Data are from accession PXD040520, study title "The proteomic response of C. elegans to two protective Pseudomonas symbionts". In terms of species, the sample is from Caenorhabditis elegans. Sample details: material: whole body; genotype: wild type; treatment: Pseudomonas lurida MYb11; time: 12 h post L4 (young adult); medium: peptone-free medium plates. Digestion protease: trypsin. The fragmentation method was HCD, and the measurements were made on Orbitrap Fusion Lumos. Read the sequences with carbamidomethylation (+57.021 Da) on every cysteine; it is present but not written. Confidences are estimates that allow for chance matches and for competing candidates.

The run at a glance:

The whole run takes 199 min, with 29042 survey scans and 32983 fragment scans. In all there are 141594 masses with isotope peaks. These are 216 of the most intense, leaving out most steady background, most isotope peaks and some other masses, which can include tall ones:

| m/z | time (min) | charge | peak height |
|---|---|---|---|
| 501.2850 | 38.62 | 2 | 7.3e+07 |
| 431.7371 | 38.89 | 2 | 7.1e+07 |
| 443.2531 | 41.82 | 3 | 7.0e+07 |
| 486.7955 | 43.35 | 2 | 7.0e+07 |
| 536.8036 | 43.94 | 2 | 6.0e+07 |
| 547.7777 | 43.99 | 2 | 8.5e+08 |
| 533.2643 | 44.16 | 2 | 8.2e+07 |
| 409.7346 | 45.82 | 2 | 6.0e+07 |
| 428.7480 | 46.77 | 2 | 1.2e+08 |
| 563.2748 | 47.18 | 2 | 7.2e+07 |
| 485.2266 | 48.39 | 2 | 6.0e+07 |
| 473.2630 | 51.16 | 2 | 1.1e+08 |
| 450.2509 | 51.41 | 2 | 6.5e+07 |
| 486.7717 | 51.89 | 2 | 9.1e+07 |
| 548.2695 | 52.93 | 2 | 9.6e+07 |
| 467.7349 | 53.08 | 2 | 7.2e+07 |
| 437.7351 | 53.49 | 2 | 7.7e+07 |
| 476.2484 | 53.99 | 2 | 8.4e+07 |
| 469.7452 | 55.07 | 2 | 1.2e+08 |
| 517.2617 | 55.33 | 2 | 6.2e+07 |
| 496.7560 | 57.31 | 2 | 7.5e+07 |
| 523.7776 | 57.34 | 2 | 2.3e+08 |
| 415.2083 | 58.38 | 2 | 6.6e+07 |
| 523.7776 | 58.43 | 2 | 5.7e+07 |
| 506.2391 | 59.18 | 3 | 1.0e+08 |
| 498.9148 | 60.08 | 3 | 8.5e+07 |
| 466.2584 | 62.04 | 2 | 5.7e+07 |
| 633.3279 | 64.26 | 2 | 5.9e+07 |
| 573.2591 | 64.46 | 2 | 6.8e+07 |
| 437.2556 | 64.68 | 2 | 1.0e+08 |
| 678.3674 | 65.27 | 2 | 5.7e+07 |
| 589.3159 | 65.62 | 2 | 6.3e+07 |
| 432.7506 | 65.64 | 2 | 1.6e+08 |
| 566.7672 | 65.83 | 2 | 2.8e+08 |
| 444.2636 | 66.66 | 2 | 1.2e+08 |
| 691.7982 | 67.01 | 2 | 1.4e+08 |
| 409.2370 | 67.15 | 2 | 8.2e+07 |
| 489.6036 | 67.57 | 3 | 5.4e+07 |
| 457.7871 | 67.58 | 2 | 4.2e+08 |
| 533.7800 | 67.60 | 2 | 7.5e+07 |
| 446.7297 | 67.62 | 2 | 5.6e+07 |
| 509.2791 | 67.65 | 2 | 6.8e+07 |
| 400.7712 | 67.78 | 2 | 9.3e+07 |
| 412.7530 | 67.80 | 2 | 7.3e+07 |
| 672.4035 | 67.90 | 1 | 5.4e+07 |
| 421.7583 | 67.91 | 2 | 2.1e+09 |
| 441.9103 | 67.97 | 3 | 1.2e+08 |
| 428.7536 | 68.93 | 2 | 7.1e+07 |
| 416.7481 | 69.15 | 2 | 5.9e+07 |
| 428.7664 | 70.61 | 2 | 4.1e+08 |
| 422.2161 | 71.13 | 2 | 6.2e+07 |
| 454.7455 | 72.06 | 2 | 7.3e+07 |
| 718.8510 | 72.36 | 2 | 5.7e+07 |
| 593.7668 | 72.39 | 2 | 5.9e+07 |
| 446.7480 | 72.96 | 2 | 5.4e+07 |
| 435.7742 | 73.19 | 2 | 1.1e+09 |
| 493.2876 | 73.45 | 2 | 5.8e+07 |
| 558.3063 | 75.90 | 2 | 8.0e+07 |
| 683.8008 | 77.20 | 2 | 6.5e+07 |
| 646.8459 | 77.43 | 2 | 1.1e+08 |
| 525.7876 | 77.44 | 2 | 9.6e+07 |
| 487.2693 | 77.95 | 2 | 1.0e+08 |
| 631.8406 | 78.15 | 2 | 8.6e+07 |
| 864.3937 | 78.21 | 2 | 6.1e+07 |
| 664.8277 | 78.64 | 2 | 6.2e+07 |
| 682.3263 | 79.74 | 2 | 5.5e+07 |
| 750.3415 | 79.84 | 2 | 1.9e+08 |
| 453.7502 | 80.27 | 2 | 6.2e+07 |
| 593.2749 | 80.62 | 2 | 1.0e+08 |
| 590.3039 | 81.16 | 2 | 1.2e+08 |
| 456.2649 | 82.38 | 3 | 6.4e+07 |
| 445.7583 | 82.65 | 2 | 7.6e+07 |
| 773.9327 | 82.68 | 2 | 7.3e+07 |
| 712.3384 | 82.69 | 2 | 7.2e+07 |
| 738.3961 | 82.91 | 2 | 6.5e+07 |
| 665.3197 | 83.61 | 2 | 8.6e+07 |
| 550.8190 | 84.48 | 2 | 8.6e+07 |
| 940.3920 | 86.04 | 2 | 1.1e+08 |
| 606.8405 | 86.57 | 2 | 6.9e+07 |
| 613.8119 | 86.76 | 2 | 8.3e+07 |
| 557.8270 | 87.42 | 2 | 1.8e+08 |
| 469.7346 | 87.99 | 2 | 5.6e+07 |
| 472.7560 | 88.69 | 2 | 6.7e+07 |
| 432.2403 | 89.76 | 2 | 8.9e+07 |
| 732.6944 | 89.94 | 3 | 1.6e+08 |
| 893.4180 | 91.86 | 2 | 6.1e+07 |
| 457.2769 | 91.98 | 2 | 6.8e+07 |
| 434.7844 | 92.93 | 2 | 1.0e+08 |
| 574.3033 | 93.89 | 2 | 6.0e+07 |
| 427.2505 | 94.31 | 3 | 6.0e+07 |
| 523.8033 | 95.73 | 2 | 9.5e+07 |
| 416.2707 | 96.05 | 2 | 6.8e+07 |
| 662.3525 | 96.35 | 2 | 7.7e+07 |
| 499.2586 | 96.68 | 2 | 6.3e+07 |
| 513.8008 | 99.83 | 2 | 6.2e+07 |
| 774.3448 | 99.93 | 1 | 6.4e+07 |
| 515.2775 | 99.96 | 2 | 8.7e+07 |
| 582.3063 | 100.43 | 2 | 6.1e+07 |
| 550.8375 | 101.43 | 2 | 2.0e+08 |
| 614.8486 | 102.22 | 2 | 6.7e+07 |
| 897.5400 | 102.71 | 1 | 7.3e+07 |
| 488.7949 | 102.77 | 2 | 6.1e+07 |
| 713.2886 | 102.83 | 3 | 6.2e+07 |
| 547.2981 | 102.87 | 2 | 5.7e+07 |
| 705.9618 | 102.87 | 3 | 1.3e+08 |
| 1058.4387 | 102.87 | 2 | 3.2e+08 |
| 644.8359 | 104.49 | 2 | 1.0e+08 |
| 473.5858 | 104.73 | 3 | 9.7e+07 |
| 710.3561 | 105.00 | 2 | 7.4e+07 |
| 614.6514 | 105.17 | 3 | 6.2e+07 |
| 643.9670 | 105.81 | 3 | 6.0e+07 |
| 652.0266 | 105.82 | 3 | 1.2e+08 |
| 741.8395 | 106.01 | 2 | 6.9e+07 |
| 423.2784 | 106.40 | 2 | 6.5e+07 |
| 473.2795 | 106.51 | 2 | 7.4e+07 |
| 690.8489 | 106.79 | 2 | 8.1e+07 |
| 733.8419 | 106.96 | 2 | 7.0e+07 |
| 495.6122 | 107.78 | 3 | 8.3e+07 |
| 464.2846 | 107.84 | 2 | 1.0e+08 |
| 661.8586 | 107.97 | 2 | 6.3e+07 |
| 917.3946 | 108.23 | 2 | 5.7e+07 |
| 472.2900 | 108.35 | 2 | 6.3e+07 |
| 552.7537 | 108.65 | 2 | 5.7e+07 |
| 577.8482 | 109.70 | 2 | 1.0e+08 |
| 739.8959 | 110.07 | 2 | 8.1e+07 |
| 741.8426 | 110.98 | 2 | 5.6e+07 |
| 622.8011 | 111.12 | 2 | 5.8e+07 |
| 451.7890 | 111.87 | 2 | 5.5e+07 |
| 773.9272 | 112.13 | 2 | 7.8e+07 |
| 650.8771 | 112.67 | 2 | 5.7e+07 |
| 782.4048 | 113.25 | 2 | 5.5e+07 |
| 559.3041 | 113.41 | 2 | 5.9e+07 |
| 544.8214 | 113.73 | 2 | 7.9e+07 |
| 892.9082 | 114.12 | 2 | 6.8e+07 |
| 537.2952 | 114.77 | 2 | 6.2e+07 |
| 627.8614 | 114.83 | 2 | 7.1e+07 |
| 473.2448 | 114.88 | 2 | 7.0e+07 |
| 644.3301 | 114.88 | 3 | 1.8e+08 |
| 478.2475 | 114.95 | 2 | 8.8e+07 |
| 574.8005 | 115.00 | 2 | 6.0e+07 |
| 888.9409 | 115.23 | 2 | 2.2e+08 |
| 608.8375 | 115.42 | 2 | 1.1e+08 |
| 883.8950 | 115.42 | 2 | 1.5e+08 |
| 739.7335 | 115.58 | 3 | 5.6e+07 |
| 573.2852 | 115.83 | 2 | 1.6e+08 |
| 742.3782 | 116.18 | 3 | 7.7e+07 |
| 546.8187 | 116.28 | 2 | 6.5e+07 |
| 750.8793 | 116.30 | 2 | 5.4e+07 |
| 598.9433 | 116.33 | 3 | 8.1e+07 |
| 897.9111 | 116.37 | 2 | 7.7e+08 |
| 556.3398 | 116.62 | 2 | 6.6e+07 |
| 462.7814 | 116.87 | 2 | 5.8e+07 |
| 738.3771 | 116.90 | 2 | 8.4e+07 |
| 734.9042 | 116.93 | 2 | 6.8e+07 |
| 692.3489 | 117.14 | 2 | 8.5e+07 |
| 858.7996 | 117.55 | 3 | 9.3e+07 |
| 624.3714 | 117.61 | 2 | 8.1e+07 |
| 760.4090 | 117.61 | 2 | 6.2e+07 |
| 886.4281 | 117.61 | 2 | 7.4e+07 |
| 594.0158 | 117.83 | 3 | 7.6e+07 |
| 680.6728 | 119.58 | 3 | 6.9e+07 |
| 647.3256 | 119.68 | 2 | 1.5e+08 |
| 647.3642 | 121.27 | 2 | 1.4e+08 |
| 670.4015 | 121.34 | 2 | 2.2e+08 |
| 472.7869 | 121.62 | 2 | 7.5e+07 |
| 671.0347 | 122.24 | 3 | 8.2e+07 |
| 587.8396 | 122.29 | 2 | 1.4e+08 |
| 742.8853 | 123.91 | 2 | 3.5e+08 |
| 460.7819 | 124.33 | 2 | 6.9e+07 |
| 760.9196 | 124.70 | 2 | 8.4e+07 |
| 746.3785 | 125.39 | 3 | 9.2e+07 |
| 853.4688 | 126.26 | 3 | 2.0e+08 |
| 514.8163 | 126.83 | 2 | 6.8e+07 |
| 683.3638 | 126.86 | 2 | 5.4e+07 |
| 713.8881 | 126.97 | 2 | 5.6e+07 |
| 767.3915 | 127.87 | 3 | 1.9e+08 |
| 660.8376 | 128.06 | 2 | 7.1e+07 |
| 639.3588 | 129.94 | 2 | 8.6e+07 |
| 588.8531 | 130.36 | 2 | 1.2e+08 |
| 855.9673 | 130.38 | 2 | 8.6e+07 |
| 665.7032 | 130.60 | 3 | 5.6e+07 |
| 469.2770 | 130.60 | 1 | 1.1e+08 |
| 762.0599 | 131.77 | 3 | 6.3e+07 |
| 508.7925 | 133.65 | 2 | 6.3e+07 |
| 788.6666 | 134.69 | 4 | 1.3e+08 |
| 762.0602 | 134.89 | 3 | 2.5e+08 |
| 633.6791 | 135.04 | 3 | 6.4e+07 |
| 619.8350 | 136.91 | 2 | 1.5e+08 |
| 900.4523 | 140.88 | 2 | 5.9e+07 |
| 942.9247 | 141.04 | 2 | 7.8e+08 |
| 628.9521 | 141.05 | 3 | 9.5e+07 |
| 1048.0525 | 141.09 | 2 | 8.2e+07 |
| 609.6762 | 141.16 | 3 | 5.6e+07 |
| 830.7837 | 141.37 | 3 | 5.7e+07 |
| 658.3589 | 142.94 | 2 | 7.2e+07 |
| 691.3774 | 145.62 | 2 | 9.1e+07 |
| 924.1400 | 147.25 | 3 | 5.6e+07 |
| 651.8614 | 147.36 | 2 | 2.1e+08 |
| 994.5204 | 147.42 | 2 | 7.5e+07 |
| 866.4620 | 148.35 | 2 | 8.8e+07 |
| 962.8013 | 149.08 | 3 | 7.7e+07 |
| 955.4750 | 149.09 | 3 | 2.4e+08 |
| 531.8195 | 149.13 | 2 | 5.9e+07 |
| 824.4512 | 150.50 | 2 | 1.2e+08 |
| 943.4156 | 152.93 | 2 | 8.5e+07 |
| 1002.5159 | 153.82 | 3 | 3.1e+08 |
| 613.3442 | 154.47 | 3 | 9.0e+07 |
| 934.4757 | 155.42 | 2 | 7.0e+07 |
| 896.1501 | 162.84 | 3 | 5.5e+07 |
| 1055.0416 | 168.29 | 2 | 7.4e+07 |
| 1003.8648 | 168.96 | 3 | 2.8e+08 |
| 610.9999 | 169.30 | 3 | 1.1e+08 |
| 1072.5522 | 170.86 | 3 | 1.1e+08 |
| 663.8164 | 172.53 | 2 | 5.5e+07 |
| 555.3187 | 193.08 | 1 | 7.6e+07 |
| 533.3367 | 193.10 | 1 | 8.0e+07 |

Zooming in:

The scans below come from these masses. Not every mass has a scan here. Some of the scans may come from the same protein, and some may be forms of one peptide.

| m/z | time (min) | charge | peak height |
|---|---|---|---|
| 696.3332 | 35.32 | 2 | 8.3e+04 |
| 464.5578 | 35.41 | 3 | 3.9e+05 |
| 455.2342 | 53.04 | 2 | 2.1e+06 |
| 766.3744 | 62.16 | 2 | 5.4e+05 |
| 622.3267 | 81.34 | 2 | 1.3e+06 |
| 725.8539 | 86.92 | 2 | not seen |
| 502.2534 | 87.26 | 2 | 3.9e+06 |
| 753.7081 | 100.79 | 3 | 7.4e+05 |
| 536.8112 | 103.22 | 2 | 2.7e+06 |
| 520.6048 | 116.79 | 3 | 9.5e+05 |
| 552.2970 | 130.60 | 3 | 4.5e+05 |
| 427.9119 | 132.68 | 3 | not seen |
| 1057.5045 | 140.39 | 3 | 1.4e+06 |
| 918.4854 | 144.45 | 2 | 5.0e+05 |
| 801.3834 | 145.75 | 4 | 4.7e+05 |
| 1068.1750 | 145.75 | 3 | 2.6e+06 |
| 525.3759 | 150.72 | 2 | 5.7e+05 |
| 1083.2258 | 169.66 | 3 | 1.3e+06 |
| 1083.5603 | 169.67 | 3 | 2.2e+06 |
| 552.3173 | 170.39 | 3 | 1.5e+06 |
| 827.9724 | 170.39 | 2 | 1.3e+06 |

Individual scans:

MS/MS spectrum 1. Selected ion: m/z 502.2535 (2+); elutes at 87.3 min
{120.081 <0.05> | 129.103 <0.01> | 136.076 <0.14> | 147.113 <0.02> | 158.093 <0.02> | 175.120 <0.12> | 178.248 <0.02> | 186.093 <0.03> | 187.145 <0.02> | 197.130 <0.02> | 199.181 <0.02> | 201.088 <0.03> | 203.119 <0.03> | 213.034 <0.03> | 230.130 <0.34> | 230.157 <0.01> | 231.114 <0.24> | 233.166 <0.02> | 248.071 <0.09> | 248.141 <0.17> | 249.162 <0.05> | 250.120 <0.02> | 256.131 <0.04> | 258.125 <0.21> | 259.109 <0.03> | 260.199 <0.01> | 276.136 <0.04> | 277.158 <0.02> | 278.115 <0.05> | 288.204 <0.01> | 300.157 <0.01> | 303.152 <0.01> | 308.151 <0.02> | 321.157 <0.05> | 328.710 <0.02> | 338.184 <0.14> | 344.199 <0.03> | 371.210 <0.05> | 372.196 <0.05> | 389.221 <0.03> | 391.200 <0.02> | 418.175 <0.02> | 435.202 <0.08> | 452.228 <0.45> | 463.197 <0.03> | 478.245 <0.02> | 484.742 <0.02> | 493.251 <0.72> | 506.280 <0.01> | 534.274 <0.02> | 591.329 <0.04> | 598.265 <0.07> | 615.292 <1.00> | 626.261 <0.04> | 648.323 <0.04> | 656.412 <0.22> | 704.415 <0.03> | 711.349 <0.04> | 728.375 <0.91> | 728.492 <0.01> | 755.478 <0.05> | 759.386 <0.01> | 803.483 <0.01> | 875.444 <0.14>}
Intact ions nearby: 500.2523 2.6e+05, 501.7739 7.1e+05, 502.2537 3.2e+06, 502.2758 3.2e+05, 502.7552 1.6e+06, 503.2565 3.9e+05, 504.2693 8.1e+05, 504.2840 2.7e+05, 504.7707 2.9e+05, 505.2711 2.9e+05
Likeliest peptide: QFLYNYR [confident]
Source protein: Proteasome subunit beta (pbs-1, Q966I8)
Fragment annotation: 120.081 (Imm-F), 136.076 (Imm-Y), 158.093 (y(1)-NH3), 175.120 (y(1)), 248.141 (a(2)), 249.162 (internal LY-CO), 250.120 (internal YN-CO), 258.125 (b(2)-H2O), 259.109 (b(2)-NH3), 276.136 (b(2)), 277.158 (internal LY), 278.115 (internal YN), 308.151 (y(4)(2+)), 321.157 (y(2)-NH3), 338.184 (y(2)), 371.210 (b(3)-H2O), 372.196 (b(3)-NH3), 389.221 (b(3)), 391.200 (internal LYN), 435.202 (y(3)-NH3), 452.228 (y(3)), 493.251 (prec-H2O(2+)), 534.274 (b(4)-H2O), 598.265 (y(4)-NH3), 615.292 (y(4)), 648.323 (b(5)-H2O), 711.349 (y(5)-NH3), 728.375 (y(5)), 875.444 (y(6))

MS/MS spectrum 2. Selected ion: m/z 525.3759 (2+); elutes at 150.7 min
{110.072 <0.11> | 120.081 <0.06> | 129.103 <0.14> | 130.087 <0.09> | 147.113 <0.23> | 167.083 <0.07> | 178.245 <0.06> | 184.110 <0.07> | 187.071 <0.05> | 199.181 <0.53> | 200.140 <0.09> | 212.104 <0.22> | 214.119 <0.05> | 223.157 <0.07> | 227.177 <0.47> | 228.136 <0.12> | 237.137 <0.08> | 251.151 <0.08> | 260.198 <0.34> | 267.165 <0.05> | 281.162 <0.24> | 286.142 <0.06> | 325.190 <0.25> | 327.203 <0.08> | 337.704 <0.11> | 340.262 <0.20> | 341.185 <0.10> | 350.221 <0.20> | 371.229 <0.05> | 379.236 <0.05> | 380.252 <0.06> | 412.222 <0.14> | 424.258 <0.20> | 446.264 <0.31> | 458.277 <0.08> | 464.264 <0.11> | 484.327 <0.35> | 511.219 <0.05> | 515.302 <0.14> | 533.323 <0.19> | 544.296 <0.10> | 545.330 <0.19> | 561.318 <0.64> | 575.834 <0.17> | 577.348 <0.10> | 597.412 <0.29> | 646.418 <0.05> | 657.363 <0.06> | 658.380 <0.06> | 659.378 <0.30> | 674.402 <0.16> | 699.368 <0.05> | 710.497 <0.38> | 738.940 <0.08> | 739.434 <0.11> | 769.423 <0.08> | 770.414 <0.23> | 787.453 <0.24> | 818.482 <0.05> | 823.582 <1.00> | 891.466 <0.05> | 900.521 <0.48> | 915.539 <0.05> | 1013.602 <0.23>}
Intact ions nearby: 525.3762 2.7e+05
Likeliest peptide: IILLLPVIR [confident]
Source protein: SUPpressor (sup-36, Q94207)
Fragment annotation: 199.181 (a(2)), 227.177 (b(2)), 340.262 (b(3)), 484.327 (y(4)), 597.412 (y(5)), 710.497 (y(6)), 823.582 (y(7))

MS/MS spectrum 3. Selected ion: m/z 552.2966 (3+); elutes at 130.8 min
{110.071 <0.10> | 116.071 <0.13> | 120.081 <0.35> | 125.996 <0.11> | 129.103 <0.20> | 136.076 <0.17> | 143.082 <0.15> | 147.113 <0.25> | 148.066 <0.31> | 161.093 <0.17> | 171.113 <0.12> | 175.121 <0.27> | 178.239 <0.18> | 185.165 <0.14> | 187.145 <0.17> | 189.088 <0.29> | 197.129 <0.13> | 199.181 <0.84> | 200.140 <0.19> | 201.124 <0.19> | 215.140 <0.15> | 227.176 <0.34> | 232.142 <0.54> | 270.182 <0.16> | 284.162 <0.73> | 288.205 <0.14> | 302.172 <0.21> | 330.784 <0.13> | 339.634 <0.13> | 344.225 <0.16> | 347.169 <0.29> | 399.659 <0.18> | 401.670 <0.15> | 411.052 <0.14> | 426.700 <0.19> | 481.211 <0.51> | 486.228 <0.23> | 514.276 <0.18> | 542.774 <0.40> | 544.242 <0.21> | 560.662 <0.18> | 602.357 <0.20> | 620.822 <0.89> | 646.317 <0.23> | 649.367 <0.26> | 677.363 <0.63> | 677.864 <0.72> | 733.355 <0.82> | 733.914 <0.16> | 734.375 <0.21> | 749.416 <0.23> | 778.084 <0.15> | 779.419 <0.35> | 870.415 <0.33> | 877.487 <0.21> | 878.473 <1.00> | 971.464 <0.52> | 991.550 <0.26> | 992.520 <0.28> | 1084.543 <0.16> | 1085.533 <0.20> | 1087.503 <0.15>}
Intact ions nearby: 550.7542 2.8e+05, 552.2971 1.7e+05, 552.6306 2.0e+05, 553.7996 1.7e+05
Likeliest peptide: STLLGVLTHSALDDGR [confident]
Source protein: GTP-binding protein cgp-1 (cgp-1, Q18905)
Fragment annotation: 110.071 (Imm-H), 161.093 (a(2)), 171.113 (internal LG), 175.121 (y(1)), 187.145 (internal TL-CO), 189.088 (b(2)), 197.129 (internal TL-H2O), 199.181 (internal LL-CO), 215.140 (internal TL), 227.176 (internal LL), 232.142 (y(2)), 270.182 (internal LGV), 284.162 (b(3)-H2O), 302.172 (b(3)), 347.169 (y(3)), 426.700 (y(8)-H2O(2+)), 486.228 (y(9)(2+)), 542.774 (y(10)(2+)), 620.822 (y(12)(2+)), 646.317 (y(6)), 677.363 (y(13)(2+)), 677.864 (y(13)(2+) M+1), 733.355 (y(7)), 733.914 (y(14)(2+)), 870.415 (y(8)), 971.464 (y(9)), 991.550 (b(10)-H2O), 1084.543 (y(10))

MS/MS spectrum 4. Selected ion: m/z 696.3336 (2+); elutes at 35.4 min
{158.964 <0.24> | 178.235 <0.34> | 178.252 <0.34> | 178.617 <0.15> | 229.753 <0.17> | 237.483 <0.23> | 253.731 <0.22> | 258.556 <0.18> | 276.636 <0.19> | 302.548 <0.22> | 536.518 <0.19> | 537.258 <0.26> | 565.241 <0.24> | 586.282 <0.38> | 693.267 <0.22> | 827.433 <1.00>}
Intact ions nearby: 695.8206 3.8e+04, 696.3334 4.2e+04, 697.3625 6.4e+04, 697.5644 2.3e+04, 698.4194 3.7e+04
Likeliest peptide: YYTHPPEQGTAK [tentative]
Source protein: Guanine nucleotide-binding protein-like 3 homolog (nst-1, Q21086), if the peptide is right
Fragment annotation: 565.241 (b(4)), 827.433 (y(8))

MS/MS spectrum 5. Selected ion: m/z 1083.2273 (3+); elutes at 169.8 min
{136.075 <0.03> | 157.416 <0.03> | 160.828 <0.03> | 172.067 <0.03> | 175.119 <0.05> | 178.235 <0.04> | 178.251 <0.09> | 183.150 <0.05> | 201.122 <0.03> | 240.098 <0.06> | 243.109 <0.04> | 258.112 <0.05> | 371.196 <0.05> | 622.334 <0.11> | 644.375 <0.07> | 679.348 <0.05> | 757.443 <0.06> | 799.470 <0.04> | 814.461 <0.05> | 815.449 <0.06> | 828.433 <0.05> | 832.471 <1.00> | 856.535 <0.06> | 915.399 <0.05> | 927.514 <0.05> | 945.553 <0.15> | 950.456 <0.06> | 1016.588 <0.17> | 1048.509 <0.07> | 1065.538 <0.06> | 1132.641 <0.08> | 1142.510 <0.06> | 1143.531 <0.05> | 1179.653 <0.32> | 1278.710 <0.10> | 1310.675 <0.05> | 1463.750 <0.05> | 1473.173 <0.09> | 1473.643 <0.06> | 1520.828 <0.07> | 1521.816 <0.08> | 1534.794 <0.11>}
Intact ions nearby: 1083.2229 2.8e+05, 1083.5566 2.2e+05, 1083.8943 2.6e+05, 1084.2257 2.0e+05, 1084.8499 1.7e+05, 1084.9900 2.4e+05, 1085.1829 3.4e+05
Likeliest peptide: EQLSASVLVAGWDEELGGQVYAIPIGGFVSR [fairly confident]
Source protein: Proteasome subunit beta (pbs-1, Q966I8)
Fragment annotation: 136.075 (Imm-Y), 175.119 (y(1)), 201.122 (internal LS), 240.098 (b(2)-H2O), 243.109 (internal GGQ), 258.112 (b(2)), 371.196 (b(3)), 622.334 (y(6)), 814.461 (y(8)-H2O), 815.449 (y(8)-NH3), 832.471 (y(8)), 927.514 (b(9)), 945.553 (y(9)), 1016.588 (y(10)), 1179.653 (y(11)), 1278.710 (y(12)), 1520.828 (y(15))

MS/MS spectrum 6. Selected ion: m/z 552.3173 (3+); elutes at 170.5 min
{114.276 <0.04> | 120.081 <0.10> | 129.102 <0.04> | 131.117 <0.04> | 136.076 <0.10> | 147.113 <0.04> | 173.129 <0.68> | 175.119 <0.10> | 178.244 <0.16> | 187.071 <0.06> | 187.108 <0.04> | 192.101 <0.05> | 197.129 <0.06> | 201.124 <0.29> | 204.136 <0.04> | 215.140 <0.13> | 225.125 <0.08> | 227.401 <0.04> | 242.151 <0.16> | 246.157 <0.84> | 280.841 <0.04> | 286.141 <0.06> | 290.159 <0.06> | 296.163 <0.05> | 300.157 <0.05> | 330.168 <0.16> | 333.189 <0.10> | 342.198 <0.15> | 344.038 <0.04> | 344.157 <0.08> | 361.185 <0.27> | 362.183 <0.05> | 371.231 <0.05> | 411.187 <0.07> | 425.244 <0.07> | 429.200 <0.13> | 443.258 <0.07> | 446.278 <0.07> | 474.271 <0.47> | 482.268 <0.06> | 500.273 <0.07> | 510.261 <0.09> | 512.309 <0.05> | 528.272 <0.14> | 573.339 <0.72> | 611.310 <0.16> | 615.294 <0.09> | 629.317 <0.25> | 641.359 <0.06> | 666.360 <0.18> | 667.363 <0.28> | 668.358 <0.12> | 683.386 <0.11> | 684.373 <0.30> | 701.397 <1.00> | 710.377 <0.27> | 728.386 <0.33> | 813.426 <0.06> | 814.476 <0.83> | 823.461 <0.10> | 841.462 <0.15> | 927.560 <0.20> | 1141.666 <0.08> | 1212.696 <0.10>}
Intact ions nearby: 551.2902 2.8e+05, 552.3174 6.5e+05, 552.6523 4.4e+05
Likeliest peptide: TVEIADVIIQVLDAR [confident]
Source protein: Guanine nucleotide-binding protein-like 3 homolog (nst-1, Q21086)
Fragment annotation: 173.129 (a(2)), 175.119 (y(1)), 187.071 (internal AD), 201.124 (b(2)), 242.151 (internal IQ), 246.157 (y(2)), 286.141 (internal ADV), 300.157 (internal IAD), 330.168 (b(3)), 342.198 (y(6)-H2O(2+)), 344.157 (y(3)-NH3), 361.185 (y(3)), 425.244 (b(4)-H2O), 429.200 (internal EIAD), 443.258 (b(4)), 474.271 (y(4)), 573.339 (y(5)), 611.310 (b(6)-H2O), 629.317 (b(6)), 683.386 (y(6)-H2O), 684.373 (y(6)-NH3), 701.397 (y(6)), 710.377 (b(7)-H2O), 728.386 (b(7)), 814.476 (y(7)), 823.461 (b(8)-H2O), 841.462 (b(8)), 927.560 (y(8)), 1141.666 (y(10)), 1212.696 (y(11))

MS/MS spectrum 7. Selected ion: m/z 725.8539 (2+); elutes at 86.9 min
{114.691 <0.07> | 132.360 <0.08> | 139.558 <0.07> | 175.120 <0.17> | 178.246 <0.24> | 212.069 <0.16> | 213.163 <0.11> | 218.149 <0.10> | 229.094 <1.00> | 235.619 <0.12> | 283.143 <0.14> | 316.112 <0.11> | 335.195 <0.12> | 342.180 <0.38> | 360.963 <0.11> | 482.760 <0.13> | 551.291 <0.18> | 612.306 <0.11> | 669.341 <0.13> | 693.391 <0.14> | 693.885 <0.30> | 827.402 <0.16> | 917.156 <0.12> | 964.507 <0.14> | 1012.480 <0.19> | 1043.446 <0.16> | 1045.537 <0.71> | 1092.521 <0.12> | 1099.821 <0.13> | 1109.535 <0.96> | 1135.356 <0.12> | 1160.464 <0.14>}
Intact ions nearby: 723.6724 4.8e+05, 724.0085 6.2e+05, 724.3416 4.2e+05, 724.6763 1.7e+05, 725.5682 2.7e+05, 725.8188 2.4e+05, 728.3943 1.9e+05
Likeliest peptide: NNLPANFESM(ox)VAK [confident]
Source protein: Guanine nucleotide-binding protein-like 3 homolog (nst-1, Q21086)
Fragment annotation: 212.069 (b(2)-NH3), 218.149 (y(2)), 229.094 (b(2)), 283.143 (internal PAN), 342.180 (b(3)), 551.291 (y(5)), 827.402 (y(7)), 1012.480 (y(9)), 1045.537 (y(10)-CH4SO), 1092.521 (y(10)-NH3), 1109.535 (y(10))

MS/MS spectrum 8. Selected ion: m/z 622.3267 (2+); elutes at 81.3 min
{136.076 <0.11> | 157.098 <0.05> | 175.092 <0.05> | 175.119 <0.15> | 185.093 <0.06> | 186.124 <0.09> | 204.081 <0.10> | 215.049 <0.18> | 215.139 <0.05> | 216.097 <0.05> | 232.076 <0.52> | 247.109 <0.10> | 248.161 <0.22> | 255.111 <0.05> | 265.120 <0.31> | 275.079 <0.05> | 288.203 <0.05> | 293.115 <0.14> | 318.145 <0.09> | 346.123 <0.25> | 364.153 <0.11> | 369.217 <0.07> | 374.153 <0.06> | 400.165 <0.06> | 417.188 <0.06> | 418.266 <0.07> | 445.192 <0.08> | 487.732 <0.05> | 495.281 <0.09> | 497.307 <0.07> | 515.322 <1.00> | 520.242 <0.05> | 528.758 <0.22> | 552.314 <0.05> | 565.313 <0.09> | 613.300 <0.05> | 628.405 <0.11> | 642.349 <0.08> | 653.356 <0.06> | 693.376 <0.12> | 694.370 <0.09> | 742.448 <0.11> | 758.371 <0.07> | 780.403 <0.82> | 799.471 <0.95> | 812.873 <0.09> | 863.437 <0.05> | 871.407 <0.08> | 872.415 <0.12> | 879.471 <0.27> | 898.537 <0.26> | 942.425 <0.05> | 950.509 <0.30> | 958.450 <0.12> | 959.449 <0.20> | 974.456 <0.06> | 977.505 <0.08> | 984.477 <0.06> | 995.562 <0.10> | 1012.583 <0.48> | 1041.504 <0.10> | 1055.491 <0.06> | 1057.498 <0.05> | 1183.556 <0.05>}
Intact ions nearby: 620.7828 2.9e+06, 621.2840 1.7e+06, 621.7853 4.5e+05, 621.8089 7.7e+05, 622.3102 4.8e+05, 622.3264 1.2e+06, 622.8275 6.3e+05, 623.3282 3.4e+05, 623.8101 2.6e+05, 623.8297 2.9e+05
Likeliest peptide: ACNVGNLPGITK [confident]
Source protein: Guanine nucleotide-binding protein-like 3 homolog (nst-1, Q21086)
Fragment annotation: 157.098 (internal VG), 204.081 (a(2)), 215.139 (internal IT), 232.076 (b(2)), 248.161 (y(2)), 346.123 (b(3)), 369.217 (internal PGIT), 374.153 (internal CNV), 418.266 (y(4)), 445.192 (b(4)), 497.307 (y(5)-H2O), 515.322 (y(5)), 628.405 (y(6)), 742.448 (y(7)), 799.471 (y(8)), 898.537 (y(9)), 995.562 (y(10)-NH3), 1012.583 (y(10))

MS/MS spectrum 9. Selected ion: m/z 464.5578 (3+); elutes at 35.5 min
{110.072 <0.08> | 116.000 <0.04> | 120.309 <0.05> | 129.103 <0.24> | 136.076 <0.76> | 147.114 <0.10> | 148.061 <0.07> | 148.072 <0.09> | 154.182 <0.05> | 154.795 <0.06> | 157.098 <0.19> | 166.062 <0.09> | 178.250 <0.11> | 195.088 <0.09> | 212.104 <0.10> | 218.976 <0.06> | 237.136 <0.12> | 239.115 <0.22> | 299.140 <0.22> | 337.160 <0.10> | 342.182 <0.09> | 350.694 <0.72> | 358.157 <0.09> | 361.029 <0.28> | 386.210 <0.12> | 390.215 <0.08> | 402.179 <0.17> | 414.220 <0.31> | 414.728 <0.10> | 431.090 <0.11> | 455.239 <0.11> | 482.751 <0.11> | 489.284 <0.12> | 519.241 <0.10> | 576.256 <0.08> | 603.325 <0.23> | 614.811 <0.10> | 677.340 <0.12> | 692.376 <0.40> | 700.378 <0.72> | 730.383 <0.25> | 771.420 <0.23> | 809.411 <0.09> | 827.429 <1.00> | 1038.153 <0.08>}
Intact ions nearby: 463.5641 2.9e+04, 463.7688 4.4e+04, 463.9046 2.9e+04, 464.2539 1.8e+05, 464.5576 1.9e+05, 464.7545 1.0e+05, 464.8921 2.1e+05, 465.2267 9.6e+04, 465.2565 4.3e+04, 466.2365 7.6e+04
Likeliest peptide: YYTHPPEQGTAK [fairly confident]
Source protein: Guanine nucleotide-binding protein-like 3 homolog (nst-1, Q21086)
Fragment annotation: 110.072 (Imm-H), 129.103 (y(1)-H2O), 136.076 (Imm-Y), 147.114 (y(1)), 299.140 (a(2)), 402.179 (internal YTH), 414.220 (y(8)(2+)), 482.751 (y(9)(2+)), 614.811 (y(11)(2+)), 730.383 (y(7)), 809.411 (y(8)-H2O), 827.429 (y(8))

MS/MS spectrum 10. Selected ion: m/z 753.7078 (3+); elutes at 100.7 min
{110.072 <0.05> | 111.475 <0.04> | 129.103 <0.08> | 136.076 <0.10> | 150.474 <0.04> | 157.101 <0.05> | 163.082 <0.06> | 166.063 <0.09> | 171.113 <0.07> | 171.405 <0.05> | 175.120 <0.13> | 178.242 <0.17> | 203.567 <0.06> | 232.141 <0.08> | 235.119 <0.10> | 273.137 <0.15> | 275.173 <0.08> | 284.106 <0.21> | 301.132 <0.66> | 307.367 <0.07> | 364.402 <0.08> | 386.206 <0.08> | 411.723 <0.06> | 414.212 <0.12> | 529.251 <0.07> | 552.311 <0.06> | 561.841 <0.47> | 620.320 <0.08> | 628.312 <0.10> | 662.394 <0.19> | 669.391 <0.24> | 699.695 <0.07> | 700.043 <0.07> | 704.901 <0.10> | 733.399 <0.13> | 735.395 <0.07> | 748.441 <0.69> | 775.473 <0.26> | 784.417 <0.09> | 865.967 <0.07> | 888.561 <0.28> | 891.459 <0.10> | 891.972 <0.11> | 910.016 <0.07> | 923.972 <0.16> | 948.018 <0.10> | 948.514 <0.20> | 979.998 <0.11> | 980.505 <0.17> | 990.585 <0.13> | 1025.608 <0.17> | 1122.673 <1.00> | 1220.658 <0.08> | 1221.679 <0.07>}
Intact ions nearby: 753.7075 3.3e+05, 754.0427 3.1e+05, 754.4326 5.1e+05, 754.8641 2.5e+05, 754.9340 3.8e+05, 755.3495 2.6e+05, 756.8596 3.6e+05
Likeliest peptide: YHIDVYTM(ox)TENKPVTIYR [fairly confident]
Source protein: Proteasome subunit beta (pbs-1, Q966I8)
Fragment annotation: 110.072 (Imm-H), 136.076 (Imm-Y), 175.120 (y(1)), 273.137 (a(2)), 301.132 (b(2)), 414.212 (b(3)), 552.311 (y(4)), 628.312 (b(5)), 748.441 (y(6)), 979.998 (y(16)(2+)), 980.505 (y(16)(2+) M+1), 990.585 (y(8)), 1220.658 (y(10))

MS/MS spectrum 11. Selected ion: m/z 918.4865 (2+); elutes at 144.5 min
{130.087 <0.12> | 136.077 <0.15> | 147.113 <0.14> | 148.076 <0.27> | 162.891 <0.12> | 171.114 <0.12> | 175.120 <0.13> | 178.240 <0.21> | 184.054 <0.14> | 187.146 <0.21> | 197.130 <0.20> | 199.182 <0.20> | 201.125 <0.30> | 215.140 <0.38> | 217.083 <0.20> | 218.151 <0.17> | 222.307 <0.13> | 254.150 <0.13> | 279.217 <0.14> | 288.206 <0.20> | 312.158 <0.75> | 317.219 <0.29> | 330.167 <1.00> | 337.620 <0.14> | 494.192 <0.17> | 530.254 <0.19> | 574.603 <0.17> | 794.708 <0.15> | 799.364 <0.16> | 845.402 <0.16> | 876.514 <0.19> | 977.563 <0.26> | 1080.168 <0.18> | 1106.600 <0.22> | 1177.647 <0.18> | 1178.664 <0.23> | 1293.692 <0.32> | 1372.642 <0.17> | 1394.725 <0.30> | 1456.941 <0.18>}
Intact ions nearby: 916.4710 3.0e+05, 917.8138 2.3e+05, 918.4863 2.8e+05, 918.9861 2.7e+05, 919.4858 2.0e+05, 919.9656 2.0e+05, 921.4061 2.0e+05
Likeliest peptide: LTDLTDAETADLFIVAK [confident]
Source protein: Nitrilase and fragile histidine triad fusion protein NitFhit (nft-1, O76463)
Fragment annotation: 130.087 (y(1)-NH3), 147.113 (y(1)), 171.114 (internal VA), 187.146 (a(2)), 197.130 (b(2)-H2O), 201.125 (y(2)-NH3), 215.140 (b(2)), 217.083 (internal TD), 218.151 (y(2)), 312.158 (b(3)-H2O), 317.219 (y(3)), 330.167 (b(3)), 876.514 (y(8)), 977.563 (y(9)), 1106.600 (y(10)), 1177.647 (y(11))

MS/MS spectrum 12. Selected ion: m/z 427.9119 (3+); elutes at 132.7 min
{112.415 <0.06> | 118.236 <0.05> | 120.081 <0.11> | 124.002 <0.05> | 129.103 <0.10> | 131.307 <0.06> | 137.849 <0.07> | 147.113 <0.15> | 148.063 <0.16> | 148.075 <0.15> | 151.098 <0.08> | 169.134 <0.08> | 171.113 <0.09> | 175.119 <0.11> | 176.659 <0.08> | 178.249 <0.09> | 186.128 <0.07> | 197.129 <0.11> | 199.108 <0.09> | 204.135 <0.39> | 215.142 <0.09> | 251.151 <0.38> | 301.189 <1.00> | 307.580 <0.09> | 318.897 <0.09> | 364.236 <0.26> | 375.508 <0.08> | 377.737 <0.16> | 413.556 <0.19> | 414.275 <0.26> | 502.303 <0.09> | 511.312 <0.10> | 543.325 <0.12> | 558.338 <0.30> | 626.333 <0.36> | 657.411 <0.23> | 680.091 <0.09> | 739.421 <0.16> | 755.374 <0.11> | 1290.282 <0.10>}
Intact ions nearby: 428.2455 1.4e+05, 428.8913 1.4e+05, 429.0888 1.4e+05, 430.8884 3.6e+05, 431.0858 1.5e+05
Likeliest peptide: LHLFDLEIPGK [confident]
Source protein: Nitrilase and fragile histidine triad fusion protein NitFhit (nft-1, O76463)
Fragment annotation: 120.081 (Imm-F), 129.103 (y(1)-H2O), 147.113 (y(1)), 151.098 (y(3)(2+)), 204.135 (y(2)), 251.151 (b(2)), 301.189 (y(3)), 364.236 (b(3)), 414.275 (y(4)), 511.312 (b(4)), 543.325 (y(5)), 626.333 (b(5)), 739.421 (b(6))

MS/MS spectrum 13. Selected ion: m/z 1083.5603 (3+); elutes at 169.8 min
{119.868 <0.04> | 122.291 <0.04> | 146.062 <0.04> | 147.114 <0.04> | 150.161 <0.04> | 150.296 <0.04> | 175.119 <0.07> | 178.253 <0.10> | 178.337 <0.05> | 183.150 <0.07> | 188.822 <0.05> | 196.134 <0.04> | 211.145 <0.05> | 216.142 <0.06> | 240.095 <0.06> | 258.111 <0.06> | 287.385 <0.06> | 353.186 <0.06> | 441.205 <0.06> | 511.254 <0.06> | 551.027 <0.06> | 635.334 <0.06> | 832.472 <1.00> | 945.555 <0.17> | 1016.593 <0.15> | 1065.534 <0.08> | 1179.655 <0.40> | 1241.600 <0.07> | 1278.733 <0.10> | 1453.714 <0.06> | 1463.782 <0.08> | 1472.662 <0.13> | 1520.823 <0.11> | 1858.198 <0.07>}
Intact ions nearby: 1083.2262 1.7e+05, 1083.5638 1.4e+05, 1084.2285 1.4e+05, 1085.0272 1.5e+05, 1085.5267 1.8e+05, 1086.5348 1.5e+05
Likeliest peptide: EQLSASVLVAGWDEELGGQVYAIPIGGFVSR at M+1 [fairly confident]
Source protein: Proteasome subunit beta (pbs-1, Q966I8)
Fragment annotation: 175.119 (y(1)), 183.150 (internal IP-CO), 211.145 (internal IP), 240.095 (b(2)-H2O), 258.111 (b(2)), 353.186 (b(3)-H2O), 441.205 (b(4)-NH3), 511.254 (b(5)-H2O), 832.472 (y(8)), 945.555 (y(9)), 1016.593 (y(10)), 1179.655 (y(11)), 1278.733 (y(12)), 1520.823 (y(15))

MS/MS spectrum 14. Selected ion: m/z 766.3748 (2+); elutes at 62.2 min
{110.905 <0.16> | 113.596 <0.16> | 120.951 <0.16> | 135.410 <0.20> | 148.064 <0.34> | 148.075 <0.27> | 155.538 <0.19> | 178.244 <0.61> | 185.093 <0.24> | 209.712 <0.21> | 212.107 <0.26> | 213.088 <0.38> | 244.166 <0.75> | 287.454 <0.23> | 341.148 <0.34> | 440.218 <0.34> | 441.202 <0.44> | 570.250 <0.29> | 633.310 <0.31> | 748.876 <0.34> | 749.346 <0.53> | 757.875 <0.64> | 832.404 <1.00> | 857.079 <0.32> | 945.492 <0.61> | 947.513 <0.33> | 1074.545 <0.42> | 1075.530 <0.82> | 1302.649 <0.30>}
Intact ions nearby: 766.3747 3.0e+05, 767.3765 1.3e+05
Likeliest peptide: QTEVELAQCQTPK [confident]
Source protein: Signal recognition particle subunit SRP68 (srpa-68, Q20822)
Fragment annotation: 212.107 (b(2)-H2O), 213.088 (b(2)-NH3), 244.166 (y(2)), 341.148 (b(3)-H2O), 440.218 (b(4)-H2O), 441.202 (b(4)-NH3), 570.250 (b(5)-NH3), 633.310 (y(5)), 757.875 (prec-NH3(2+)), 832.404 (y(7)), 945.492 (y(8)), 1074.545 (y(9)), 1302.649 (y(11))

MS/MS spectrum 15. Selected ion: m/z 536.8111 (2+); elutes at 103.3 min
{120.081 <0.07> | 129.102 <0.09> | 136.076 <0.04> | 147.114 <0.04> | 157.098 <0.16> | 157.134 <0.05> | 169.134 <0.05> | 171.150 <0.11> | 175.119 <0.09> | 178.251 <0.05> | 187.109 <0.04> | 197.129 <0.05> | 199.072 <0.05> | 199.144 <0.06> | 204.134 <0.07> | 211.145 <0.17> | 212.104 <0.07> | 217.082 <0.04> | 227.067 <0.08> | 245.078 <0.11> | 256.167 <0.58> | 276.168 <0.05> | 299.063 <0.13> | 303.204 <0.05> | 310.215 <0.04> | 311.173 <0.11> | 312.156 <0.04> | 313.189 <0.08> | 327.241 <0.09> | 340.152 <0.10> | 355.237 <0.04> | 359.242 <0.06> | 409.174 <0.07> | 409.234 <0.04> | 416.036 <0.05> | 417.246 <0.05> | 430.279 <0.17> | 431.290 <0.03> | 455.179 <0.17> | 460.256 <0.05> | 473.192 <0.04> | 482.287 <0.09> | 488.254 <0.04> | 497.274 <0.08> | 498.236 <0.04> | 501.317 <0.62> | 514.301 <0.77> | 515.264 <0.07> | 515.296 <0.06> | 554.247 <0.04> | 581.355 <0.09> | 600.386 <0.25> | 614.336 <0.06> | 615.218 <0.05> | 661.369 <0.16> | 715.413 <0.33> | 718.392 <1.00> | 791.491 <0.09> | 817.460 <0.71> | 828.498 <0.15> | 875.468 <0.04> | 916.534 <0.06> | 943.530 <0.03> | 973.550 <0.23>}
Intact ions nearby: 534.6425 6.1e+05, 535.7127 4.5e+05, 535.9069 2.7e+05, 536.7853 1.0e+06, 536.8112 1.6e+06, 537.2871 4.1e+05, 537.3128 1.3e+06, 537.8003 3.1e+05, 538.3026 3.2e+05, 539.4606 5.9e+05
Likeliest peptide: VGVVGFPNVGK [confident]
Source protein: Guanine nucleotide-binding protein-like 3 homolog (nst-1, Q21086)
Fragment annotation: 120.081 (Imm-F), 129.102 (a(2)), 147.114 (y(1)), 157.098 (b(2)), 171.150 (internal VV-CO), 187.109 (y(2)-NH3), 199.144 (internal VV), 204.134 (y(2)), 212.104 (internal PN), 256.167 (b(3)), 303.204 (y(3)), 311.173 (internal PNV), 313.189 (internal GVVG), 327.241 (a(4)), 355.237 (b(4)), 409.234 (y(8)(2+)), 417.246 (y(4)), 497.274 (y(5)-NH3), 514.301 (y(5)), 661.369 (y(6)), 718.392 (y(7)), 817.460 (y(8)), 916.534 (y(9)), 973.550 (y(10))

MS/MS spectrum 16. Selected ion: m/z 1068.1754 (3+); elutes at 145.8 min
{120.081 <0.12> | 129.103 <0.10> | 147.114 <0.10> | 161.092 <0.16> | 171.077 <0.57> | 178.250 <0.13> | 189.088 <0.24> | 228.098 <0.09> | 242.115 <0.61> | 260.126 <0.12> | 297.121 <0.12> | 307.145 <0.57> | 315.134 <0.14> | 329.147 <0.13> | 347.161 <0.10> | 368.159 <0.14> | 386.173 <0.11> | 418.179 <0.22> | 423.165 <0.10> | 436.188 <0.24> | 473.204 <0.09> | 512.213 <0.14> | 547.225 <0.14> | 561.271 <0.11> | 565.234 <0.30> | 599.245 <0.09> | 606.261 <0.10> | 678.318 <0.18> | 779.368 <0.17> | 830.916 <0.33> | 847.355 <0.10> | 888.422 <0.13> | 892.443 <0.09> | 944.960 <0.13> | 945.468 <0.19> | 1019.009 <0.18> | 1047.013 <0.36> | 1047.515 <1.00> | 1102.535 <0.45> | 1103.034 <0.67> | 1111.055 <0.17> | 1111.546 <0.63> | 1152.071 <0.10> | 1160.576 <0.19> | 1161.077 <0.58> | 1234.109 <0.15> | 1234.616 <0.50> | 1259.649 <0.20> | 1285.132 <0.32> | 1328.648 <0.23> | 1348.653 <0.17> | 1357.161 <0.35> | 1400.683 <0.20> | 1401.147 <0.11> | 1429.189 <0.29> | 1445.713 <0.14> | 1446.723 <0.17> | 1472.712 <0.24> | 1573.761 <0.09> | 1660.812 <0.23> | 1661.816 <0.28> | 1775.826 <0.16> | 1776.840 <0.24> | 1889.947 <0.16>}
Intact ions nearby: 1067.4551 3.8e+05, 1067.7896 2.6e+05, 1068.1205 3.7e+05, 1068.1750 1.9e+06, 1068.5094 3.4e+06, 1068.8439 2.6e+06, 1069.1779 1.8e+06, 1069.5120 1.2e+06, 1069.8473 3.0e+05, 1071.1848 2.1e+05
Likeliest peptide: STASGSGSTFVQGFLDSQWRPNLTLEECK [confident]
Source protein: Proteasome subunit beta (pbs-1, Q966I8)
Fragment annotation: 120.081 (Imm-F), 129.103 (y(1)-H2O), 147.114 (y(1)), 161.092 (a(2)), 171.077 (b(2)-H2O), 189.088 (b(2)), 242.115 (b(3)-H2O), 260.126 (b(3)), 307.145 (y(2)), 329.147 (b(4)-H2O), 347.161 (b(4)), 386.173 (b(5)-H2O), 418.179 (y(3)-H2O), 436.188 (y(3)), 473.204 (b(6)-H2O), 547.225 (y(4)-H2O), 565.234 (y(4)), 678.318 (y(5)), 779.368 (y(6)), 830.916 (y(13)(2+)), 888.422 (y(14)(2+)), 892.443 (y(7)), 944.960 (y(15)(2+)), 945.468 (y(15)(2+) M+1), 1047.013 (y(17)(2+)), 1102.535 (y(18)-NH3(2+)), 1103.034 (y(18)-NH3(2+) M+1), 1111.055 (y(18)(2+)), 1152.071 (y(19)-NH3(2+)), 1160.576 (y(19)(2+)), 1234.109 (y(20)(2+)), 1259.649 (y(10)), 1445.713 (y(11)), 1446.723 (y(11) M+1), 1573.761 (y(12)), 1660.812 (y(13)), 1661.816 (y(13) M+1), 1775.826 (y(14)), 1776.840 (y(14) M+1)

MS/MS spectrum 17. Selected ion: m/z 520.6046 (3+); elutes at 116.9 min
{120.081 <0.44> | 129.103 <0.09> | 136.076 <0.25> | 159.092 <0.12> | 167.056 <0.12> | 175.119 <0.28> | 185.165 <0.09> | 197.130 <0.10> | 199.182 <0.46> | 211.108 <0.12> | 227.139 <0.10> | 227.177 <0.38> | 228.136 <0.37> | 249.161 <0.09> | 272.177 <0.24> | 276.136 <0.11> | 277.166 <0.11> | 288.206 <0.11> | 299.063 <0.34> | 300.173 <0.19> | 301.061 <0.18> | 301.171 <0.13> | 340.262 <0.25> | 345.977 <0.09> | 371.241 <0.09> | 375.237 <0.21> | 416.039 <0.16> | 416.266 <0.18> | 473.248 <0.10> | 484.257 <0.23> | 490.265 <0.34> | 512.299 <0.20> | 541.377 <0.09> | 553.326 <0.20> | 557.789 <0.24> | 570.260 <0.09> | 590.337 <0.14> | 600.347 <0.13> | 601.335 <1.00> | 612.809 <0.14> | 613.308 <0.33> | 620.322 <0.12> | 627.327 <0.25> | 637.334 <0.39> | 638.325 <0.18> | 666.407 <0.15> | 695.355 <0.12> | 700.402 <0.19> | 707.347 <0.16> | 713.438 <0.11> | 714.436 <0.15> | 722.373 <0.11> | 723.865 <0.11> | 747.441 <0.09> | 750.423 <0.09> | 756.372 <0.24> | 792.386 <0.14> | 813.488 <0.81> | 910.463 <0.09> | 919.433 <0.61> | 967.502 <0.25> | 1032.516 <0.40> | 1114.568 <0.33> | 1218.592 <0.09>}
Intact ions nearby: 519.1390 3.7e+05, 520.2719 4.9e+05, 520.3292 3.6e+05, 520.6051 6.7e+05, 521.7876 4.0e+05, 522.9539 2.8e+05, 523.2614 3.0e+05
Likeliest peptide: IGFQFGEDLHQLR [confident]
Source protein: 3'-5' exonuclease domain-containing protein (CELE_Y57A10A.13, Q9NA69)
Fragment annotation: 120.081 (Imm-F), 175.119 (y(1)), 277.166 (y(4)(2+)), 288.206 (y(2)), 300.173 (b(3)-H2O), 416.266 (y(3)), 484.257 (y(8)(2+)), 553.326 (y(4)), 557.789 (y(9)(2+)), 612.809 (y(10)-H2O(2+)), 613.308 (y(10)-NH3(2+)), 666.407 (y(5)), 695.355 (y(11)(2+)), 723.865 (y(12)(2+)), 910.463 (y(7)), 967.502 (y(8)), 1114.568 (y(9))
Looks chimeric with: VQIWLYEDVTHR [z=3] - 228.136 (b(2)), 512.299 (y(4)), 627.327 (y(5)), 756.372 (y(6)), 919.433 (y(7)), 1032.516 (y(8)), 1218.592 (y(9))

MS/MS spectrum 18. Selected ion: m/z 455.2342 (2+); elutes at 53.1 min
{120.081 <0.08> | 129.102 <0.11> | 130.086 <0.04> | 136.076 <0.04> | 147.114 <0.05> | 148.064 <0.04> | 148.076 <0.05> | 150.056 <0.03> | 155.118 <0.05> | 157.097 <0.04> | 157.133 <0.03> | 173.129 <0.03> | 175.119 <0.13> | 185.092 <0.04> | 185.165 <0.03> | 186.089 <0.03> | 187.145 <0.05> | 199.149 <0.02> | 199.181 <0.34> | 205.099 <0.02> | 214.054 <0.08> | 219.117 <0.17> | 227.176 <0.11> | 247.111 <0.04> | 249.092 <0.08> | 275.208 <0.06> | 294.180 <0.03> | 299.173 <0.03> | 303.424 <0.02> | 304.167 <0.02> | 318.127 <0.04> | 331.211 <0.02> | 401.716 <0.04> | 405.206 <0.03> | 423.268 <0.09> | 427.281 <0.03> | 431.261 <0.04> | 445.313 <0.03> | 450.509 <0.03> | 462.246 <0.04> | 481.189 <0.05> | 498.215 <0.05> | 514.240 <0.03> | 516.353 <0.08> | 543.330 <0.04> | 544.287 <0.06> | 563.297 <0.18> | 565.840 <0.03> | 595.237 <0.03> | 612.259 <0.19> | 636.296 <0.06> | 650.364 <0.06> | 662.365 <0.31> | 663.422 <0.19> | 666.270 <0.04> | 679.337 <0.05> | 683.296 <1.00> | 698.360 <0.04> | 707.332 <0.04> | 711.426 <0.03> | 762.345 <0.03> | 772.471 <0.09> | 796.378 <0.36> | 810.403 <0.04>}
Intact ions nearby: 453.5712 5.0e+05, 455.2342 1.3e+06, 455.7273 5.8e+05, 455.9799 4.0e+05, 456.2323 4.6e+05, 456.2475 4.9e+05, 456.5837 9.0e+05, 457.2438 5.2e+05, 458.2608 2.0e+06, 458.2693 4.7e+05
Likeliest peptide: ILANYCR [confident]
Source protein: Guanine nucleotide-binding protein-like 3 homolog (nst-1, Q21086)
Fragment annotation: 136.076 (Imm-Y), 175.119 (y(1)), 186.089 (internal AN), 199.181 (a(2)), 227.176 (b(2)), 299.173 (internal LAN), 318.127 (y(2)-NH3), 481.189 (y(3)-NH3), 498.215 (y(3)), 595.237 (y(4)-NH3), 612.259 (y(4)), 666.270 (y(5)-NH3), 683.296 (y(5)), 796.378 (y(6))

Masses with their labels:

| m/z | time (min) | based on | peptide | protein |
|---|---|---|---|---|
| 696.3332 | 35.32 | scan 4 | YYTHPPEQGTAK (uncertain) | nst-1, if the peptide is right |
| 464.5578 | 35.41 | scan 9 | YYTHPPEQGTAK | nst-1 |
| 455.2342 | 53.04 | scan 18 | ILANYCR | nst-1 |
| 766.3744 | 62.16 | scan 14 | QTEVELAQCQTPK | srpa-68 |
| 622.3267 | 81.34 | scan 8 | ACNVGNLPGITK | nst-1 |
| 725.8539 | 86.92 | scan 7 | NNLPANFESM(ox)VAK | nst-1 |
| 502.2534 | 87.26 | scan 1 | QFLYNYR | pbs-1 |
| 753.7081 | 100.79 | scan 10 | YHIDVYTM(ox)TENKPVTIYR | pbs-1 |
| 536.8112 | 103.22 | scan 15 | VGVVGFPNVGK | nst-1 |
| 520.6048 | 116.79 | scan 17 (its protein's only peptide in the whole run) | IGFQFGEDLHQLR | 3'-5' exonuclease domain-containing protein (Q9NA69) (rests on one peptide) |
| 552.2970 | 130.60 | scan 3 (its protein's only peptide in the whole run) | STLLGVLTHSALDDGR | cgp-1 (rests on one peptide) |
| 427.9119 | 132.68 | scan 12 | LHLFDLEIPGK | nft-1 |
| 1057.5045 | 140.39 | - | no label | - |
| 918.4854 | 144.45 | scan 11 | LTDLTDAETADLFIVAK | nft-1 |
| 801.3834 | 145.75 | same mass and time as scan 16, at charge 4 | STASGSGSTFVQGFLDSQWRPNLTLEECK | pbs-1 |
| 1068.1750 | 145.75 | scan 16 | STASGSGSTFVQGFLDSQWRPNLTLEECK | pbs-1 |
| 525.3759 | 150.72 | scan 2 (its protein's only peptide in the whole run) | IILLLPVIR | sup-36 (rests on one peptide) |
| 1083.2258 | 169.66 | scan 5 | EQLSASVLVAGWDEELGGQVYAIPIGGFVSR | pbs-1 |
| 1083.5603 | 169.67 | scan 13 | EQLSASVLVAGWDEELGGQVYAIPIGGFVSR at M+1 | pbs-1 |
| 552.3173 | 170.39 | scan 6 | TVEIADVIIQVLDAR | nst-1 |
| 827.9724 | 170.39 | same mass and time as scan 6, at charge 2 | TVEIADVIIQVLDAR | nst-1 |

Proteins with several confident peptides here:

- Scans 1, 5, 10, 13 and 16: 4 peptides of Proteasome subunit beta (pbs-1, Q966I8). These scans cover residues 87-104, 111-148 and 151-179 of its 242 residues.
- Scans 6, 7, 8, 9, 15 and 18: 6 peptides of Guanine nucleotide-binding protein-like 3 homolog (nst-1, Q21086). These scans cover residues 93-105, 144-158, 246-252, 262-272, 284-295 and 409-420 of its 556 residues. Scan 4 may belong here too.
- Scans 11 and 12: 2 peptides of Nitrilase and fragile histidine triad fusion protein NitFhit (nft-1, O76463). These scans cover residues 128-138 and 343-359 of its 440 residues.